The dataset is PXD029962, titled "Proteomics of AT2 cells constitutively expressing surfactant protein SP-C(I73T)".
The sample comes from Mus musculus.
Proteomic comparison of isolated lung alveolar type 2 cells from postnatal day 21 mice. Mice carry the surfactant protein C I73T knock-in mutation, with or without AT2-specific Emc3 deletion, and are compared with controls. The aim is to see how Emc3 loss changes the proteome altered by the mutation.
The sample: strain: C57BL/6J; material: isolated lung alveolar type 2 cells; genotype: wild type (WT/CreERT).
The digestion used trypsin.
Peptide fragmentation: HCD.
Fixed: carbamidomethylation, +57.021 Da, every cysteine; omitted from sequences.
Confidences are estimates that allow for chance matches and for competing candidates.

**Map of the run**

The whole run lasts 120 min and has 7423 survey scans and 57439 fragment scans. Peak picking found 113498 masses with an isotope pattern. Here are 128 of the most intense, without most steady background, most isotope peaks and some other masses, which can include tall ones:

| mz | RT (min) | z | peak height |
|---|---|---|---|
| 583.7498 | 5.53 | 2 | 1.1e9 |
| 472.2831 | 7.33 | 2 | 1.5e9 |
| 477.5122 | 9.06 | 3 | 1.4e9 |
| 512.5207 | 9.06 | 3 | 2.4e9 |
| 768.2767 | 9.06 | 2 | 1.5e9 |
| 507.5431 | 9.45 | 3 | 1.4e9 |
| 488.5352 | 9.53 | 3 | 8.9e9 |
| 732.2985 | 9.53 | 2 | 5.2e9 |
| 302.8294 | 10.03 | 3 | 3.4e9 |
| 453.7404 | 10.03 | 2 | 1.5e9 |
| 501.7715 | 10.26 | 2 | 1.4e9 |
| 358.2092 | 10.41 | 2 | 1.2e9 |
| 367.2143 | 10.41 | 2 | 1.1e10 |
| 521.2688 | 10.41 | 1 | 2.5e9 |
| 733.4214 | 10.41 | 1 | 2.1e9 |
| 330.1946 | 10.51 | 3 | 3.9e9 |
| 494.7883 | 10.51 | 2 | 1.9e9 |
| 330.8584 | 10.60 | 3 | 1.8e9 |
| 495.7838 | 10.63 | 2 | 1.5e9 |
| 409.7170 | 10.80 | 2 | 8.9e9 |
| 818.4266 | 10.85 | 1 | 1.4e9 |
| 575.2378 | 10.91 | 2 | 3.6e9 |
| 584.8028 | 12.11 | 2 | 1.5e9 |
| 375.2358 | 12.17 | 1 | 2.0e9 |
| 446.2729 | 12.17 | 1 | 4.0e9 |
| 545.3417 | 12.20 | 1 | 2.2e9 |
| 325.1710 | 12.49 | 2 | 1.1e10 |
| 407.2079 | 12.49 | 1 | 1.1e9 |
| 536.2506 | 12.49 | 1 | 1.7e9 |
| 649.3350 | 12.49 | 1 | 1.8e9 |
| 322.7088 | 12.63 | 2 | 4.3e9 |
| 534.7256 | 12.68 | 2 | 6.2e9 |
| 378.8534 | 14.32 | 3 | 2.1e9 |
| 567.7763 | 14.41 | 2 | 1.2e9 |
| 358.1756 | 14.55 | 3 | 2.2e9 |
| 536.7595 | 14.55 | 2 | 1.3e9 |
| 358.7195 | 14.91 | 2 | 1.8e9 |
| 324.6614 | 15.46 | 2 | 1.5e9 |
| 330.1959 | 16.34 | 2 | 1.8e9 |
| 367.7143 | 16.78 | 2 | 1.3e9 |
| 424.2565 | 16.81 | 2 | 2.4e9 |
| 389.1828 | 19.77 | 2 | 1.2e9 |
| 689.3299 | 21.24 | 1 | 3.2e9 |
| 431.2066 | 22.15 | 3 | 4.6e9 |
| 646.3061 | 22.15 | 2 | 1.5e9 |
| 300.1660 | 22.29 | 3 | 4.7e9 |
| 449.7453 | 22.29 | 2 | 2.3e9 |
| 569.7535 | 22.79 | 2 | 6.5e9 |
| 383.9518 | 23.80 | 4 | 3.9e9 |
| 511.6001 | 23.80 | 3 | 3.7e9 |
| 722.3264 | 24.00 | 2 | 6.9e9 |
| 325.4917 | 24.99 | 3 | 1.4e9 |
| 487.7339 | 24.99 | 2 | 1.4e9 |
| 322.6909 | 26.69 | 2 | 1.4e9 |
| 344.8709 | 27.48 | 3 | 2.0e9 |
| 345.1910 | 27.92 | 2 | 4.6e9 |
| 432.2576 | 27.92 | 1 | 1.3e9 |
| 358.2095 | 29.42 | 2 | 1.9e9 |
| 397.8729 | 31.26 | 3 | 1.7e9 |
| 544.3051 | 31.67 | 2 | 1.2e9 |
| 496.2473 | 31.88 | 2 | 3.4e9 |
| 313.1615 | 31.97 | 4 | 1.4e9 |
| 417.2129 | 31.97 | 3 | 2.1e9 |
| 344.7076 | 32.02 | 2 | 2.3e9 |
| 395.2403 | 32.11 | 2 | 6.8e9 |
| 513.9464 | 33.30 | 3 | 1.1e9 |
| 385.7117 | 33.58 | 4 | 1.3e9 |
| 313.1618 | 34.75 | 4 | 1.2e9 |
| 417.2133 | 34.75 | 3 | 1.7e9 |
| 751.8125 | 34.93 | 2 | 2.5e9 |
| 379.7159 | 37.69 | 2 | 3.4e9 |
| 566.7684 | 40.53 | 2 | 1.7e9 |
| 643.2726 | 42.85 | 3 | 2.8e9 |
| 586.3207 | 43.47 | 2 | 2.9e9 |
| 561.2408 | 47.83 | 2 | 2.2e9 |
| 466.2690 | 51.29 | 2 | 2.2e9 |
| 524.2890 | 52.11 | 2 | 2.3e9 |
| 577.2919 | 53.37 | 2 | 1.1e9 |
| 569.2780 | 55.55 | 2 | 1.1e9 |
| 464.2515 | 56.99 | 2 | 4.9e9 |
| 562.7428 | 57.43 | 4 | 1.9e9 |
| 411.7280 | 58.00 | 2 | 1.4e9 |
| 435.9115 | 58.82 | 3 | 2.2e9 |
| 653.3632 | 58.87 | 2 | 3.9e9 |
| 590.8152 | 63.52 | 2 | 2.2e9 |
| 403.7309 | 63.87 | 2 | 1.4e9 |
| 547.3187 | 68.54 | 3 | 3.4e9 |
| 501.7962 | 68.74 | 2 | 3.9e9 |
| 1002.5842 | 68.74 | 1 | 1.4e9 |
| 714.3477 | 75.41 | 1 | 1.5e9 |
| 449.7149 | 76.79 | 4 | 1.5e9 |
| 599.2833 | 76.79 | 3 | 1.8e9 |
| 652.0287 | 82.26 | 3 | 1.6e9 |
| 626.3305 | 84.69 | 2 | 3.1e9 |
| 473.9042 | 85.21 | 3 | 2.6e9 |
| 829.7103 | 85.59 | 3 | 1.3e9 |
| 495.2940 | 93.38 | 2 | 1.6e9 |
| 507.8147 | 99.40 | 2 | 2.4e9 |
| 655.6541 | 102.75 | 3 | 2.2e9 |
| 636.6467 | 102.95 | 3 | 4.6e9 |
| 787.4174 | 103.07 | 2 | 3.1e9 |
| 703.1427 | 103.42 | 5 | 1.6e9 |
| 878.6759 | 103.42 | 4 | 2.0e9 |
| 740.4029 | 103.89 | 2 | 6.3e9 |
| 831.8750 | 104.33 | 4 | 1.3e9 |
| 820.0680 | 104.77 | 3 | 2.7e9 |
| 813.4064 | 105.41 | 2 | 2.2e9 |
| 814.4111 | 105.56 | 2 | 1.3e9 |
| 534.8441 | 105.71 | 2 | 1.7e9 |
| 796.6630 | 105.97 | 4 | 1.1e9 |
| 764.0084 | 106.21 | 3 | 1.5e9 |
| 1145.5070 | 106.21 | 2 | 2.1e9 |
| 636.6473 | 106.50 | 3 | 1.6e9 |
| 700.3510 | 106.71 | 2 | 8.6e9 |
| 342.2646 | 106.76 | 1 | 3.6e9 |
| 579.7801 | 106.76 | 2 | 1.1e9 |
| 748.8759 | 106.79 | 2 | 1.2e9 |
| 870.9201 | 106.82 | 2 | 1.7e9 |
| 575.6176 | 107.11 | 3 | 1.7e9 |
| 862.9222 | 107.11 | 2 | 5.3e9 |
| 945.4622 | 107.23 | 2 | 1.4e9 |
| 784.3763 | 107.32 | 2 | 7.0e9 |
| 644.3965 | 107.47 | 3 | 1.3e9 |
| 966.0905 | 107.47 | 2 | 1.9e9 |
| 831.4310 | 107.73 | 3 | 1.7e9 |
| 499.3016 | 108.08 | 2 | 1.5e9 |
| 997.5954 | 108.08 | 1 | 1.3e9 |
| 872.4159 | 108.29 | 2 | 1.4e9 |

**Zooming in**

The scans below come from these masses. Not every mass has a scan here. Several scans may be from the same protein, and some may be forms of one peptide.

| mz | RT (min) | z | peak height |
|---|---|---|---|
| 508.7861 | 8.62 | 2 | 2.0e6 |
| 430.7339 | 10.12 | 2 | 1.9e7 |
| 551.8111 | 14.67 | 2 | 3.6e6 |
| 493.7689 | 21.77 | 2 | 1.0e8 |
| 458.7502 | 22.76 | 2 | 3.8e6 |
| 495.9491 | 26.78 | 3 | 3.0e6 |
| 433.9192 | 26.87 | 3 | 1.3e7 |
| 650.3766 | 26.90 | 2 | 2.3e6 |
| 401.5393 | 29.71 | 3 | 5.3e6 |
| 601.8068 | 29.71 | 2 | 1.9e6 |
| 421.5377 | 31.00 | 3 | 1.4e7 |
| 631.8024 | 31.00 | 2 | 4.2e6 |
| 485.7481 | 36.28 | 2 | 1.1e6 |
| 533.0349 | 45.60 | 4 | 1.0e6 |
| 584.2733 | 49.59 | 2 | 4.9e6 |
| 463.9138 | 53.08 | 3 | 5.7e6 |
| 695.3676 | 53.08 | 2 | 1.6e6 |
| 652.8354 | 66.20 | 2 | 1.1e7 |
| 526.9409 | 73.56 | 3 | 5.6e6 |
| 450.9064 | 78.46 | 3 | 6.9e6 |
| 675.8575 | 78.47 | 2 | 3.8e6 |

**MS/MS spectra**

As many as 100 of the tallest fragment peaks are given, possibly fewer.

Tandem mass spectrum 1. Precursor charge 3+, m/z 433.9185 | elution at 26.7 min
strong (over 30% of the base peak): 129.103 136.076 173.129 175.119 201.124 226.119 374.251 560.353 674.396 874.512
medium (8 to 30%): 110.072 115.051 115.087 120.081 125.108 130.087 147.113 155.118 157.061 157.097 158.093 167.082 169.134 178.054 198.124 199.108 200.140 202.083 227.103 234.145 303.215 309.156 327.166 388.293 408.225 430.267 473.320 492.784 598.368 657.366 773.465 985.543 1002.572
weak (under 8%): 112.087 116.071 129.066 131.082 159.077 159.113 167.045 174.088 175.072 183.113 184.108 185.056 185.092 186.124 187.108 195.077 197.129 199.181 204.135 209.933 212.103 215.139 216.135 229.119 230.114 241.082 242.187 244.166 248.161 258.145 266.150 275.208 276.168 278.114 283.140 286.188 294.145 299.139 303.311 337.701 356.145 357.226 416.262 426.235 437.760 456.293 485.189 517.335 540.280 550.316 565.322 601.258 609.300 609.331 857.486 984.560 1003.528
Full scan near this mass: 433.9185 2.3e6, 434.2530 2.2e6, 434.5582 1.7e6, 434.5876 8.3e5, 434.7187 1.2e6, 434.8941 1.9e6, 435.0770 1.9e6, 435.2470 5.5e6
Peptide call: LSPQTVNSVAKR (0.99)
From: Sorcin (Sri, Q6P069)
Explained peaks:
112.087: imm(R-17)
158.093: y1-17
173.129: a2
175.119: y1
183.113: b2-18
201.124: b2
258.145: internal SVA
286.188: y2-17
303.215: y2
309.156: internal PQT-18
327.166: internal PQT
337.701: y6^2
357.226: y3-17
374.251: y3
408.225: b4-18
426.235: b4
437.760: y8^2
456.293: y4-17
473.320: y4
492.784: y9-18^2
540.280: internal PQTVN
550.316: y10^2
560.353: y5
609.331: b6-17
657.366: y6-17
674.396: y6
773.465: y7
857.486: y8-17
874.512: y8
984.560: y9-18
985.543: y9-17
1002.572: y9

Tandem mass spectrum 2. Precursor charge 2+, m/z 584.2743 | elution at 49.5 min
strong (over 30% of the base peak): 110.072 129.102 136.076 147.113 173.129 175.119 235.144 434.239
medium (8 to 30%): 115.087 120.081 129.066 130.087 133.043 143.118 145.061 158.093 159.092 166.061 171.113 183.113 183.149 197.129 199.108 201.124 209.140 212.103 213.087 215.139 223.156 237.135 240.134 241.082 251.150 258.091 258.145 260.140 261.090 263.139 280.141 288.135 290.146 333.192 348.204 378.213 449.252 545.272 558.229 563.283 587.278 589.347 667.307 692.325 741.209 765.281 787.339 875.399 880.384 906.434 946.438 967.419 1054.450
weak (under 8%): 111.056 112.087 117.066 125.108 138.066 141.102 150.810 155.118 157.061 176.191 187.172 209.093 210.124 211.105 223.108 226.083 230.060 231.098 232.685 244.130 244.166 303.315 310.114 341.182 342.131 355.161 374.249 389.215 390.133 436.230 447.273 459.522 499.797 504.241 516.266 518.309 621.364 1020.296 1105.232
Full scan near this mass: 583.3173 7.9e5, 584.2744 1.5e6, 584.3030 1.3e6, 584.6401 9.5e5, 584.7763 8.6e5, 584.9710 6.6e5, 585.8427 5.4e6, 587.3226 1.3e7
Peptide call: LSSGMEETWK (0.99)
From: Periplakin (Ppl, Q9R269)
Explained peaks:
129.102: y1-18
130.087: y1-17
147.113: y1
159.092: imm(W)
173.129: a2
183.113: b2-18
201.124: b2
333.192: y2
390.133: internal MEE
434.239: y3
545.272: y4-18
563.283: y4
692.325: y5
880.384: y7
967.419: y8
1054.450: y9

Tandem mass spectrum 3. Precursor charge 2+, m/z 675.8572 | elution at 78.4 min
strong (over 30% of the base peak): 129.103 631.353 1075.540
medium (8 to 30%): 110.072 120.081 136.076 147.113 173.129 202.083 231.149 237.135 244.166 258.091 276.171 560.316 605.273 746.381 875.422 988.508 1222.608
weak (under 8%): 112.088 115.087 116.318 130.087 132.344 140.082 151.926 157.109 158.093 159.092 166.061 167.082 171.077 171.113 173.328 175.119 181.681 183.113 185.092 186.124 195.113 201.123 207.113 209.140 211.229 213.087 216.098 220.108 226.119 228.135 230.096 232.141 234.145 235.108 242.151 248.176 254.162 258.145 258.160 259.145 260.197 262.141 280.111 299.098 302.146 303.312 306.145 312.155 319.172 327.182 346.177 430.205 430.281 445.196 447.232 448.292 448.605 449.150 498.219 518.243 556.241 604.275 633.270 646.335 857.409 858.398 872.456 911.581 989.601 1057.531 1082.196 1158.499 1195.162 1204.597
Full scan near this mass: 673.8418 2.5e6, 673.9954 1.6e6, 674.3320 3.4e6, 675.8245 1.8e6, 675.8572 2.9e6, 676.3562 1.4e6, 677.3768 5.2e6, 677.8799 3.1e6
Peptide call: KFSIEDALQSGR (0.99)
From: Periplakin (Ppl, Q9R269)
Explained peaks:
112.088: imm(R-17)
120.081: imm(F)
157.109: y1-18
158.093: y1-17
175.119: y1
232.141: y2
248.176: a2
258.160: b2-18
259.145: b2-17
276.171: b2
302.146: y3-17
319.172: y3
346.177: b3-17
430.205: y4-17
445.196: internal SIED
447.232: y4
560.316: y5
631.353: y6
746.381: y7
857.409: y8-18
858.398: y8-17
875.422: y8
988.508: y9
1057.531: y10-18
1075.540: y10
1204.597: y11-18
1222.608: y11

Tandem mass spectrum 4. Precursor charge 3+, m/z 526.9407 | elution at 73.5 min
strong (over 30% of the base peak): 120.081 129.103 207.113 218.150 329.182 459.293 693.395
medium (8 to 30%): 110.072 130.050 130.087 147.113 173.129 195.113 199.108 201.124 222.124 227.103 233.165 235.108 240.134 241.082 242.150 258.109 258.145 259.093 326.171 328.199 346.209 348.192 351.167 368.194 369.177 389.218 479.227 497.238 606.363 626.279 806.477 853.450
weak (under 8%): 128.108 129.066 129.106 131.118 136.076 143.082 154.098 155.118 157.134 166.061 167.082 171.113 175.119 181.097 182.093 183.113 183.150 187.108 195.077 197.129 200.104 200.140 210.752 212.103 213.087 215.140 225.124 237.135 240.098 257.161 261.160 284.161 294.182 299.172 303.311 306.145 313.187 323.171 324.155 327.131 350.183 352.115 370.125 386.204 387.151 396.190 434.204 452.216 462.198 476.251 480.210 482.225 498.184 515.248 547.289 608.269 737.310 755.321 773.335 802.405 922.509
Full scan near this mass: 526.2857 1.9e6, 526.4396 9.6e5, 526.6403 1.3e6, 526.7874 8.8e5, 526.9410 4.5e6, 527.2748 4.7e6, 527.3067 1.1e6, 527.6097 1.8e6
Peptide call: EKQEEELSFLQAK (0.99)
From: Periplakin (Ppl, Q9R269)
Explained peaks:
120.081: imm(F)
129.103: y1-18
130.087: y1-17
147.113: y1
200.140: y2-18
201.124: y2-17
218.150: y2
240.134: b2-18
258.145: b2
313.187: internal LQA
328.199: y3-18
329.182: y3-17
346.209: y3
348.192: internal LSF
368.194: b3-18
369.177: b3-17
386.204: b3
387.151: internal QEE
389.218: internal FLQ
459.293: y4
476.251: internal SFLQ
497.238: b4-18
515.248: b4
606.363: y5
626.279: b5-18
693.395: y6
755.321: b6-18
773.335: b6
806.477: y7

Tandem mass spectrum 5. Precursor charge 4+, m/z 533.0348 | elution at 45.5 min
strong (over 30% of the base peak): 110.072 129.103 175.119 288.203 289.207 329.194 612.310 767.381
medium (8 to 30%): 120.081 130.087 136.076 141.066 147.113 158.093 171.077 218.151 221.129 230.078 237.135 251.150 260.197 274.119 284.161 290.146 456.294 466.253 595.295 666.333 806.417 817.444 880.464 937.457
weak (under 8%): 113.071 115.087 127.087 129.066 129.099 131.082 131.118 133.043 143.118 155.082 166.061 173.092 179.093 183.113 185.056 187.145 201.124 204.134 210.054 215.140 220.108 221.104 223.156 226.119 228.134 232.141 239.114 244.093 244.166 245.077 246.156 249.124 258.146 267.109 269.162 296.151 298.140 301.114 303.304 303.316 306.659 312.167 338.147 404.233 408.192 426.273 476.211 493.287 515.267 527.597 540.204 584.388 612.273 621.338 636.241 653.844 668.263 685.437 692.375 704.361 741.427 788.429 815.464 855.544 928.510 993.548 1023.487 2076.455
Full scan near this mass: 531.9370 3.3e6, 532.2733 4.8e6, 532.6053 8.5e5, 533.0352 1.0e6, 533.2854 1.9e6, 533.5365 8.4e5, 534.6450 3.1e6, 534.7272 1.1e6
Peptide call: INKLHTEGDQLLTAEHPGR (0.99)
From: Periplakin (Ppl, Q9R269)
Explained peaks:
110.072: imm(H)
158.093: y1-17
175.119: y1
228.134: b2
232.141: y2
301.114: internal GDQ
312.167: y3-17
329.194: y3
338.147: internal AEH
466.253: y4
493.287: internal NKLH
595.295: y5
666.333: y6
767.381: y7
880.464: y8
993.548: y9

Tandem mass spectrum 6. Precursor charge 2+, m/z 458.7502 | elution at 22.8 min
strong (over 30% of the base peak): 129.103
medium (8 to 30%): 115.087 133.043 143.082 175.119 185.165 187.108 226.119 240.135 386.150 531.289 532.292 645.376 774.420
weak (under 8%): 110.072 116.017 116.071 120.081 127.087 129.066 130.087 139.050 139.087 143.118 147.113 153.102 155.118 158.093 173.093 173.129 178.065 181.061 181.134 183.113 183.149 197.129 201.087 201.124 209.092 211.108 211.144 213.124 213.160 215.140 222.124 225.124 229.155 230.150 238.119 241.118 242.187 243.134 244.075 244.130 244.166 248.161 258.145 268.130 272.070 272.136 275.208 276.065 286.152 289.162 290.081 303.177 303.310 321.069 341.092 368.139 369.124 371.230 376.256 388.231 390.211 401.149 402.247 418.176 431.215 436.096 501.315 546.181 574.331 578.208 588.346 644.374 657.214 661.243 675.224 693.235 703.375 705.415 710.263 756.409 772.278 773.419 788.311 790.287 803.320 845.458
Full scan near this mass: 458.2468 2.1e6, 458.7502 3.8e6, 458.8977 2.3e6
Peptide call: AAELEVQR as its M+1 isotope (0.90)
From: Periplakin (Ppl, Q9R269)
Explained peaks:
115.087: a2
143.082: b2
158.093: y1-17
175.119: y1
244.130: a3
286.152: y2-17
303.177: y2
402.247: y3
531.289: y4
532.292: y4 isotope
644.374: y5
645.376: y5 isotope
773.419: y6
774.420: y6 isotope

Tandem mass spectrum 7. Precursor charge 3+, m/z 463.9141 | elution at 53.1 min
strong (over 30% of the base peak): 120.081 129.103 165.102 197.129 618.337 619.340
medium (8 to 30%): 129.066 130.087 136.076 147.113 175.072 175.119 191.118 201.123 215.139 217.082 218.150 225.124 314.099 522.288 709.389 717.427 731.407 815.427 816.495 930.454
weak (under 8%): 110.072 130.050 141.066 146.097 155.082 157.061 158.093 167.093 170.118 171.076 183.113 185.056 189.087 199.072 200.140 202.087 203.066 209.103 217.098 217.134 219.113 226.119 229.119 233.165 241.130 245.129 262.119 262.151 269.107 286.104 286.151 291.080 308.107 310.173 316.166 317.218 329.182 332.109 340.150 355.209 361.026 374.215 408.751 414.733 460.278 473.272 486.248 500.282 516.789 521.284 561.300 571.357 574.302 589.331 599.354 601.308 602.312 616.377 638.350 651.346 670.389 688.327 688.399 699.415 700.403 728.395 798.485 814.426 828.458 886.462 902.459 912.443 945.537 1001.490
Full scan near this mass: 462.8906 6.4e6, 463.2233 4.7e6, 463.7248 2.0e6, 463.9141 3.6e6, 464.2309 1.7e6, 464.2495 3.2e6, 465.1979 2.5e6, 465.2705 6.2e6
Peptide call: ELDSEVTRLEAK (0.99)
From: Periplakin (Ppl, Q9R269)
Explained peaks:
129.103: y1-18
130.087: y1-17
147.113: y1
200.140: y2-18
201.123: y2-17
215.139: a2
218.150: y2
225.124: b2-18
314.099: internal DSE-18
329.182: y3-18
332.109: internal DSE
340.150: b3-18
408.751: y7^2
460.278: y4
473.272: y8^2
500.282: internal TRLE
516.789: y9^2
574.302: y10^2
599.354: y5-17
616.377: y5
699.415: y6-18
700.403: y6-17
717.427: y6
798.485: y7-18
816.495: y7
902.459: a8
912.443: b8-18
930.454: b8
945.537: y8

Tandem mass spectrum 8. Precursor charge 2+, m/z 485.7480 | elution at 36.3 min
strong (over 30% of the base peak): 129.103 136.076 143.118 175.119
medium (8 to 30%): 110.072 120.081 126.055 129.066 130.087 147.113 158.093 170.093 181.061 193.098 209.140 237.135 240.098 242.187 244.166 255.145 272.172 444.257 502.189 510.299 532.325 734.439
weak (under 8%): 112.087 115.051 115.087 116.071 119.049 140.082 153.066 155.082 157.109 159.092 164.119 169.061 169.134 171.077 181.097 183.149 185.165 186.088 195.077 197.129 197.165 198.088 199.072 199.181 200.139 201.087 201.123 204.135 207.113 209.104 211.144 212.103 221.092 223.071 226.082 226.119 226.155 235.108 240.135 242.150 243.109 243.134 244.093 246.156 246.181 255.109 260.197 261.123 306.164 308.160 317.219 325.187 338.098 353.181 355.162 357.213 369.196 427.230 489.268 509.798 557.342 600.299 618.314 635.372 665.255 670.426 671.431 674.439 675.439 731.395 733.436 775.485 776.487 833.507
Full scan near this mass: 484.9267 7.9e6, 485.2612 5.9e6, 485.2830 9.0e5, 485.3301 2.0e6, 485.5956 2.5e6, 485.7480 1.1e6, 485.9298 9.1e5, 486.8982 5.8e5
Peptide call: [Gln->pyro-Glu]-QQLENEVK (0.90)
From: Periplakin (Ppl, Q9R269)
Explained peaks:
129.103: y1-18
130.087: y1-17
147.113: y1
212.103: a2
223.071: b2-17
240.098: b2
246.181: y2
325.187: a3
353.181: b3
357.213: y3-18
489.268: y4
600.299: y5-18
618.314: y5
731.395: y6

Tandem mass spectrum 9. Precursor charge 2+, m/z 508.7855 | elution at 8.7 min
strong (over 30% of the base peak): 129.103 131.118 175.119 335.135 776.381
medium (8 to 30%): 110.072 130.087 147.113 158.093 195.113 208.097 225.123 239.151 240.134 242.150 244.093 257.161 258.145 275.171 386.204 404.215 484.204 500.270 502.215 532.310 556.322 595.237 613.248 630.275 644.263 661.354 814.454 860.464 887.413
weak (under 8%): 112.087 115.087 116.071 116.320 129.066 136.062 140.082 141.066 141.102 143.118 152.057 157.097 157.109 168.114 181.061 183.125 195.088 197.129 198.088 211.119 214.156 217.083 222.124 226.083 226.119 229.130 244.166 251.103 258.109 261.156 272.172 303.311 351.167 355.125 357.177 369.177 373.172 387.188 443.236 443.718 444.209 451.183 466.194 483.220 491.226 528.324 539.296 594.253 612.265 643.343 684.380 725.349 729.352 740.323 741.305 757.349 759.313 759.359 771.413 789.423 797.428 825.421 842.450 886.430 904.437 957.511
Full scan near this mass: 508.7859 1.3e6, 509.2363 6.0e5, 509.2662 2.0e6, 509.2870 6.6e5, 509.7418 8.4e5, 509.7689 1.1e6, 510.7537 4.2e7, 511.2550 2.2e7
Peptide call: RAQSLQSAR (0.99)
From: Periplakin (Ppl, Q9R269)
Explained peaks:
112.087: imm(R-17)
157.109: y1-18
158.093: y1-17
175.119: y1
211.119: b2-17
222.124: b4^2
229.130: y2-17
443.236: b4
500.270: precursor-17^2
528.324: a5
539.296: b5-17
556.322: b5
684.380: b6
771.413: b7
789.423: y7
814.454: a8
825.421: b8-17
842.450: b8
860.464: y8

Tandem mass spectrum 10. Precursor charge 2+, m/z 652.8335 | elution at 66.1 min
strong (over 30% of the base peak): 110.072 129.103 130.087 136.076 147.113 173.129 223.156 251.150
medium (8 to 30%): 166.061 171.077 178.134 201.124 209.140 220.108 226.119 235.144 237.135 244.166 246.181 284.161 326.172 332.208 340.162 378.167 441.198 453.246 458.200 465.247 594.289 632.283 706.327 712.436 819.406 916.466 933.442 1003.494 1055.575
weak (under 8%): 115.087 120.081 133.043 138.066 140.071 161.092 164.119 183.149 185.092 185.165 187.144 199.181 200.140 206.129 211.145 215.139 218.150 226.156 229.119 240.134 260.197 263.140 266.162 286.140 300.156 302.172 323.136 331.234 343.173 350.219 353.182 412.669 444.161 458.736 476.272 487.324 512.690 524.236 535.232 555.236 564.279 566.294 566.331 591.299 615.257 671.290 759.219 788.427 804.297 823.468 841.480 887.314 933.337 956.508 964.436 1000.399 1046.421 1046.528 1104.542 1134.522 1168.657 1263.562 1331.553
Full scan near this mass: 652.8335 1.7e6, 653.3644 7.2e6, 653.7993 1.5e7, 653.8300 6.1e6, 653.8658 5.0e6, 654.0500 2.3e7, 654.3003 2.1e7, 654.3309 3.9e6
Peptide call: SLTSPLDDTEVK (0.99)
From: Vesicle-associated membrane protein-associated protein B (Vapb, Q9QY76)
Explained peaks:
129.103: y1-18
130.087: y1-17
147.113: y1
173.129: a2
201.124: b2
246.181: y2
284.161: b3-18
286.140: internal TSP
302.172: b3
326.172: internal PLD
441.198: internal PLDD
458.736: y8^2
476.272: y4
591.299: y5
671.290: internal PLDDTE
706.327: y6
819.406: y7
916.466: y8
1003.494: y9
1104.542: y10
Another precursor seems to contribute: HLVDEPQNLIK [z=2] - b2 251.150, y2 260.197, b3 350.219, b4 465.247, y4 487.324, b5 594.289, y6 712.436, y7 841.480, b8 933.442, y8 956.508, b9 1046.528, y9 1055.575, y10 1168.657

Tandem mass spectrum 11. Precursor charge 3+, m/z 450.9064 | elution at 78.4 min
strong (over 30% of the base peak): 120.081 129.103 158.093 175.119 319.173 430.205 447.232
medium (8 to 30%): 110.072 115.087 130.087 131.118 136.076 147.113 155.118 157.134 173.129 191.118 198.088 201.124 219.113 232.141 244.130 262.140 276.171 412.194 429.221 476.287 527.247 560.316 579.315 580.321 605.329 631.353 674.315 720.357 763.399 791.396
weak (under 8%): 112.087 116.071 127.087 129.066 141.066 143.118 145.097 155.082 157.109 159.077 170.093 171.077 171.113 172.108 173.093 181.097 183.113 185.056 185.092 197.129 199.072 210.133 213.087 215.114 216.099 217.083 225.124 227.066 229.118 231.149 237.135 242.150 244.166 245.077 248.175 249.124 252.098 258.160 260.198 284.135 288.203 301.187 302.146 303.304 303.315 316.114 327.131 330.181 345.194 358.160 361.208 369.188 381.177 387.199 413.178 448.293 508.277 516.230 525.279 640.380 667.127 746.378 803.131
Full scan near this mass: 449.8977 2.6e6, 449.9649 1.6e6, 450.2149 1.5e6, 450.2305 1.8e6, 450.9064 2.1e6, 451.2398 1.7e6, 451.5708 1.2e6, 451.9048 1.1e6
Same neutral mass as scan 3, at another charge and at about the same time. The peaks in common include scan 3's b2, y1, y2, y3, y4, y5, y6 and y7.
Peptide call: KFSIEDALQSGR (0.99)
From: Periplakin (Ppl, Q9R269)
Explained peaks:
112.087: imm(R-17)
120.081: imm(F)
157.109: y1-18
158.093: y1-17
173.129: internal SI-28
175.119: y1
183.113: internal SI-18
198.088: internal QS-18
201.124: internal SI
215.114: y2-17
216.099: internal QS
217.083: internal ED-28
227.066: internal ED-18
232.141: y2
242.150: internal LQ
245.077: internal ED
248.175: a2
258.160: b2-18
276.171: b2
302.146: y3-17
316.114: internal EDA
319.173: y3
345.194: b3-18
358.160: internal IED
387.199: b7-18^2
429.221: y4-18
430.205: y4-17
447.232: y4
448.293: a4
476.287: b4
560.316: y5
605.329: b5
631.353: y6
720.357: b6
746.378: y7
763.399: a7
791.396: b7

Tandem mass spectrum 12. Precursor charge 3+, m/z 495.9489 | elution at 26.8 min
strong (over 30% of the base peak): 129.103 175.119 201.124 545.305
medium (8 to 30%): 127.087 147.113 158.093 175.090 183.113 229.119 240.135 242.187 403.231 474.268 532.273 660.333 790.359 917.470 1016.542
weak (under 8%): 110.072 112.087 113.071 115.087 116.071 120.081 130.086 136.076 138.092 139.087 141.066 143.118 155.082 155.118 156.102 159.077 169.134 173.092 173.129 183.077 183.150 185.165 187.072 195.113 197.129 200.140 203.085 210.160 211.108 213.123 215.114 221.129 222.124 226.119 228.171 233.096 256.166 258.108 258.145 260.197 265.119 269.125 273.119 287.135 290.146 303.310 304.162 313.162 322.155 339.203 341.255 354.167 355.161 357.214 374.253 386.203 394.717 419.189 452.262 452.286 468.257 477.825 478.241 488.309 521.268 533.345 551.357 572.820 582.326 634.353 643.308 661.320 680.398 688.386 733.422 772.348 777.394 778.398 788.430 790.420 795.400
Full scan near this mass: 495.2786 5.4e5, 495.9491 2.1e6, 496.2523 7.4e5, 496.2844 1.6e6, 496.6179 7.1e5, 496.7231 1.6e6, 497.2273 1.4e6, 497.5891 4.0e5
Peptide call: EVLKVEKDAAVER (0.99)
From: Periplakin (Ppl, Q9R269)
Explained peaks:
112.087: imm(R-17)
158.093: y1-17
175.119: y1
201.124: a2
211.108: b2-18
229.119: b2
258.108: internal DAA
287.135: y2-17
304.162: y2
322.155: y6-17^2
339.203: internal KVE-18
341.255: internal VLK
357.214: internal KVE
386.203: y3-17
394.717: y7^2
403.231: y3
452.286: b4-18
474.268: y4
545.305: y5
551.357: b5-18
572.820: y10^2
643.308: y6-17
660.333: y6
680.398: b6-18
788.430: y7
917.470: y8
1016.542: y9
Another precursor seems to contribute: AMEELEDR [z=2] - b2 203.085, y2 290.146, y3 419.189, y4 532.273, y5 661.320, y6 790.359

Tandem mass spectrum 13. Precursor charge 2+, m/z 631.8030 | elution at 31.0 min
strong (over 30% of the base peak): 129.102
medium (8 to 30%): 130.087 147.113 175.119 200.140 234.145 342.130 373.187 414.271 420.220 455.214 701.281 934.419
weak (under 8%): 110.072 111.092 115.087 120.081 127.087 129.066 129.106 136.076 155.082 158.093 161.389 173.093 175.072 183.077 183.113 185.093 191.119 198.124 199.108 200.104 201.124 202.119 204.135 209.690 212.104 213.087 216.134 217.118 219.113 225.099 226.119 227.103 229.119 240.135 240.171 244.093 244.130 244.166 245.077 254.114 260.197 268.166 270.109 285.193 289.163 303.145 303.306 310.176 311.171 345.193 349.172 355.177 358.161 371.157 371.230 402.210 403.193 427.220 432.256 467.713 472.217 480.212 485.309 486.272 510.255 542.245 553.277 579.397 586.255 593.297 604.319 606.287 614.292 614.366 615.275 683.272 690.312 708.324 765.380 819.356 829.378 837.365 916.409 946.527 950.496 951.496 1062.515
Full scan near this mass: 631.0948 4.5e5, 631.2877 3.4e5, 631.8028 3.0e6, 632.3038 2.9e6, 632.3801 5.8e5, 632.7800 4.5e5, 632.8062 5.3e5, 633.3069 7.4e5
Peptide call: EAKPEDLMDSK (0.98)
From: Vesicle-associated membrane protein-associated protein B (Vapb, Q9QY76)
Explained peaks:
129.102: y1-18
130.087: y1-17
147.113: y1
173.093: a2
183.077: b2-18
216.134: y2-18
217.118: y2-17
234.145: y2
311.171: b3-18
342.130: internal PED
349.172: y3
358.161: internal EDL
455.214: internal PEDL
467.713: y8^2
480.212: y4
586.255: internal PEDLM
593.297: y5
690.312: y6-18
701.281: internal PEDLMD
708.324: y6
765.380: b7-18
819.356: y7-18
837.365: y7
916.409: y8-18
934.419: y8
1062.515: y9

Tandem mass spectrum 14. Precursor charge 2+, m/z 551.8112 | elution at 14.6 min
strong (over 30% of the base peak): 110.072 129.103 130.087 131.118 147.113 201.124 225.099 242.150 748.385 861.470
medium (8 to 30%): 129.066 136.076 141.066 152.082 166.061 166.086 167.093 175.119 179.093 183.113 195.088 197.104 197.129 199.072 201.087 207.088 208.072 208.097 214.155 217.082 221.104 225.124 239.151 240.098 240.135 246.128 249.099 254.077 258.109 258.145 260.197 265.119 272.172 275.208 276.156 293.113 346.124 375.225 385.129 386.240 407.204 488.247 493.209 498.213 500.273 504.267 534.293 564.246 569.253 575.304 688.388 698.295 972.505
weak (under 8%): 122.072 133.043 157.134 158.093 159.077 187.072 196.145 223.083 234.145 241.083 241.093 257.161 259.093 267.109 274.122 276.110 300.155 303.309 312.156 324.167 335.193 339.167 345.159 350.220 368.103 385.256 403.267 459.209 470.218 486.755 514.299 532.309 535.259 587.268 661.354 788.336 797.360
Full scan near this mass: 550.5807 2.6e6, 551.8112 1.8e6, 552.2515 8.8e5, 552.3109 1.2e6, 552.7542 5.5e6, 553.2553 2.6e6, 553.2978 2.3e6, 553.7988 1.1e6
Peptide call: IQLSEEQKK (0.99)
From: Periplakin (Ppl, Q9R269)
Explained peaks:
129.103: y1-18
130.087: y1-17
147.113: y1
214.155: a2
225.124: b2-17
242.150: b2
258.145: y4-17^2
275.208: y2
346.124: internal SEE
385.256: y3-18
386.240: y3-17
403.267: y3
459.209: internal LSEE
486.755: y8-17^2
514.299: y4-18
532.309: y4
661.354: y5
748.385: y6
861.470: y7
972.505: y8-17

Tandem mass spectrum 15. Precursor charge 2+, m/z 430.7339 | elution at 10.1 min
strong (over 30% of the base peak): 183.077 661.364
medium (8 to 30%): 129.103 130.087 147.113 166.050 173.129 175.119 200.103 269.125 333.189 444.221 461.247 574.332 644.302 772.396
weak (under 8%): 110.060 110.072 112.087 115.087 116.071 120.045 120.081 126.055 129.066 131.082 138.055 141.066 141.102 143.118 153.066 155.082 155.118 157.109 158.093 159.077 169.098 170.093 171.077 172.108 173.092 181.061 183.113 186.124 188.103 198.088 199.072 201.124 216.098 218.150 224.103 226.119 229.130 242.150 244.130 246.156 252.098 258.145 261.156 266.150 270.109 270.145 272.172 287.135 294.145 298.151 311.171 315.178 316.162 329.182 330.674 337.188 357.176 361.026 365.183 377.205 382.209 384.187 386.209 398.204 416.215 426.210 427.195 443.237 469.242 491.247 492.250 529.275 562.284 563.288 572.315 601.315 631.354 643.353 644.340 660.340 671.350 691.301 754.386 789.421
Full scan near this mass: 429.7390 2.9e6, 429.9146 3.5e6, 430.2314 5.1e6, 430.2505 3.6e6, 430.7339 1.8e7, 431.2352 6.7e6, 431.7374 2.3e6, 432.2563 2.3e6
Against scan 9, this peptide measures about 156.10 Da lighter. Recurring here: that scan's y1 and y7. Moved by the same mass: scan 9's b4 to 287.135 (b3 here).
Peptide call: AQSLQSAR (0.99)
From: Periplakin (Ppl, Q9R269)
Explained peaks:
112.087: imm(R-17)
131.082: internal SA-28
141.066: internal SA-18
157.109: y1-18
158.093: y1-17
159.077: internal SA
172.108: a2
173.129: internal SL-28
175.119: y1
183.077: b2-17
183.113: internal SL-18
188.103: internal QS-28
198.088: internal QS-18
200.103: b2
201.124: internal SL
216.098: internal QS
229.130: y2-17
242.150: internal LQ
246.156: y2
269.125: b3-18
270.109: b3-17
287.135: b3
311.171: internal QSL-18
315.178: y3-18
316.162: y3-17
329.182: internal QSL
333.189: y3
382.209: b4-18
386.209: y7-18^2
416.215: internal SLQS
443.237: y4-18
444.221: y4-17
461.247: y4
574.332: y5
643.353: y6-18
644.340: y6-17
661.364: y6
772.396: y7-17
789.421: y7

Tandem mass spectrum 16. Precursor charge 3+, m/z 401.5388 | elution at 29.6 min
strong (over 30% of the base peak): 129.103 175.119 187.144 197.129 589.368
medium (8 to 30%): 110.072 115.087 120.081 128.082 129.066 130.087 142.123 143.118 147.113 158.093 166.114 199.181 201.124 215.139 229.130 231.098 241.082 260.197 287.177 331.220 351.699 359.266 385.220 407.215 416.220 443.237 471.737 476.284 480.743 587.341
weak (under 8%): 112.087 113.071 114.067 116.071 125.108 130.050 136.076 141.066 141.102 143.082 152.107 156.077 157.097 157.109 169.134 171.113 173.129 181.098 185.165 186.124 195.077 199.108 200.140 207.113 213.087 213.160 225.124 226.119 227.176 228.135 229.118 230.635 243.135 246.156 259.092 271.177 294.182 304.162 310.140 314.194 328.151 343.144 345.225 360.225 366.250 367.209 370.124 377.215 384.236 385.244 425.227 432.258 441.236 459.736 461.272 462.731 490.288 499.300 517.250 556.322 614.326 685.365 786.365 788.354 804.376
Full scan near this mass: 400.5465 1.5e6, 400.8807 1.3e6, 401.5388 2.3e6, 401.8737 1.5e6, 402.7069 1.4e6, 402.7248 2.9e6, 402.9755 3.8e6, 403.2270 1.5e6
Peptide call: ELEEEIERR (0.99)
From: Periplakin (Ppl, Q9R269)
Explained peaks:
112.087: imm(R-17)
157.109: y1-18
158.093: y1-17
166.114: y2^2
175.119: y1
215.139: a2
225.124: b2-18
230.635: y3^2
243.135: b2
287.177: y4^2
314.194: y2-17
331.220: y2
351.699: y5^2
407.215: y6-18^2
416.220: y6^2
443.237: y3-17
471.737: y7-18^2
480.743: y7^2
556.322: y4-17
685.365: y5-17

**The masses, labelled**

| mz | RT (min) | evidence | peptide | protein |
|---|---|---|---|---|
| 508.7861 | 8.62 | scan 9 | RAQSLQSAR | Ppl |
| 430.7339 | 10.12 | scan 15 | AQSLQSAR | Ppl |
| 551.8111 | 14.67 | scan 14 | IQLSEEQKK | Ppl |
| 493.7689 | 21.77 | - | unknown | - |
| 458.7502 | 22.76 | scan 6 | AAELEVQR as its M+1 isotope | Ppl |
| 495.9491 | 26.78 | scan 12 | EVLKVEKDAAVER | Ppl |
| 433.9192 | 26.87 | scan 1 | LSPQTVNSVAKR | Sri |
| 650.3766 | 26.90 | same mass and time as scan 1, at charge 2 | LSPQTVNSVAKR | Sri |
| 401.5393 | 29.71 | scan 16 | ELEEEIERR | Ppl |
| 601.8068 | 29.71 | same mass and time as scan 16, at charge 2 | ELEEEIERR | Ppl |
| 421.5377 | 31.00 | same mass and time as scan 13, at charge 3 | EAKPEDLMDSK | Vapb |
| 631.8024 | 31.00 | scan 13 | EAKPEDLMDSK | Vapb |
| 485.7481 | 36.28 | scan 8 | [Gln->pyro-Glu]-QQLENEVK | Ppl |
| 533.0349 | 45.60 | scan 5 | INKLHTEGDQLLTAEHPGR | Ppl |
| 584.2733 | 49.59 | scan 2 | LSSGMEETWK | Ppl |
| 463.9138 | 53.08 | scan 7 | ELDSEVTRLEAK | Ppl |
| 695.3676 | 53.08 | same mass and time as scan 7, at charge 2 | ELDSEVTRLEAK | Ppl |
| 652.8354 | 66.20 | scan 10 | SLTSPLDDTEVK | Vapb |
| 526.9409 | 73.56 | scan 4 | EKQEEELSFLQAK | Ppl |
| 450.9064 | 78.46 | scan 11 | KFSIEDALQSGR | Ppl |
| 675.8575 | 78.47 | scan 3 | KFSIEDALQSGR | Ppl |

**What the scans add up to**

- Scans 2, 3, 4, 5, 6, 7, 8, 9, 11, 12, 14, 15 and 16: 12 peptides of Periplakin (Ppl, Q9R269). These scans cover residues 268-286, 719-727, 883-892, 896-912, 1083-1095, 1114-1126, 1311-1319, 1414-1421, 1531-1542 and 1717-1728 of its 1755 residues.
- Scans 10 and 13: 2 peptides of Vesicle-associated membrane protein-associated protein B (Vapb, Q9QY76). These scans cover residues 108-118 and 156-167 of its 243 residues.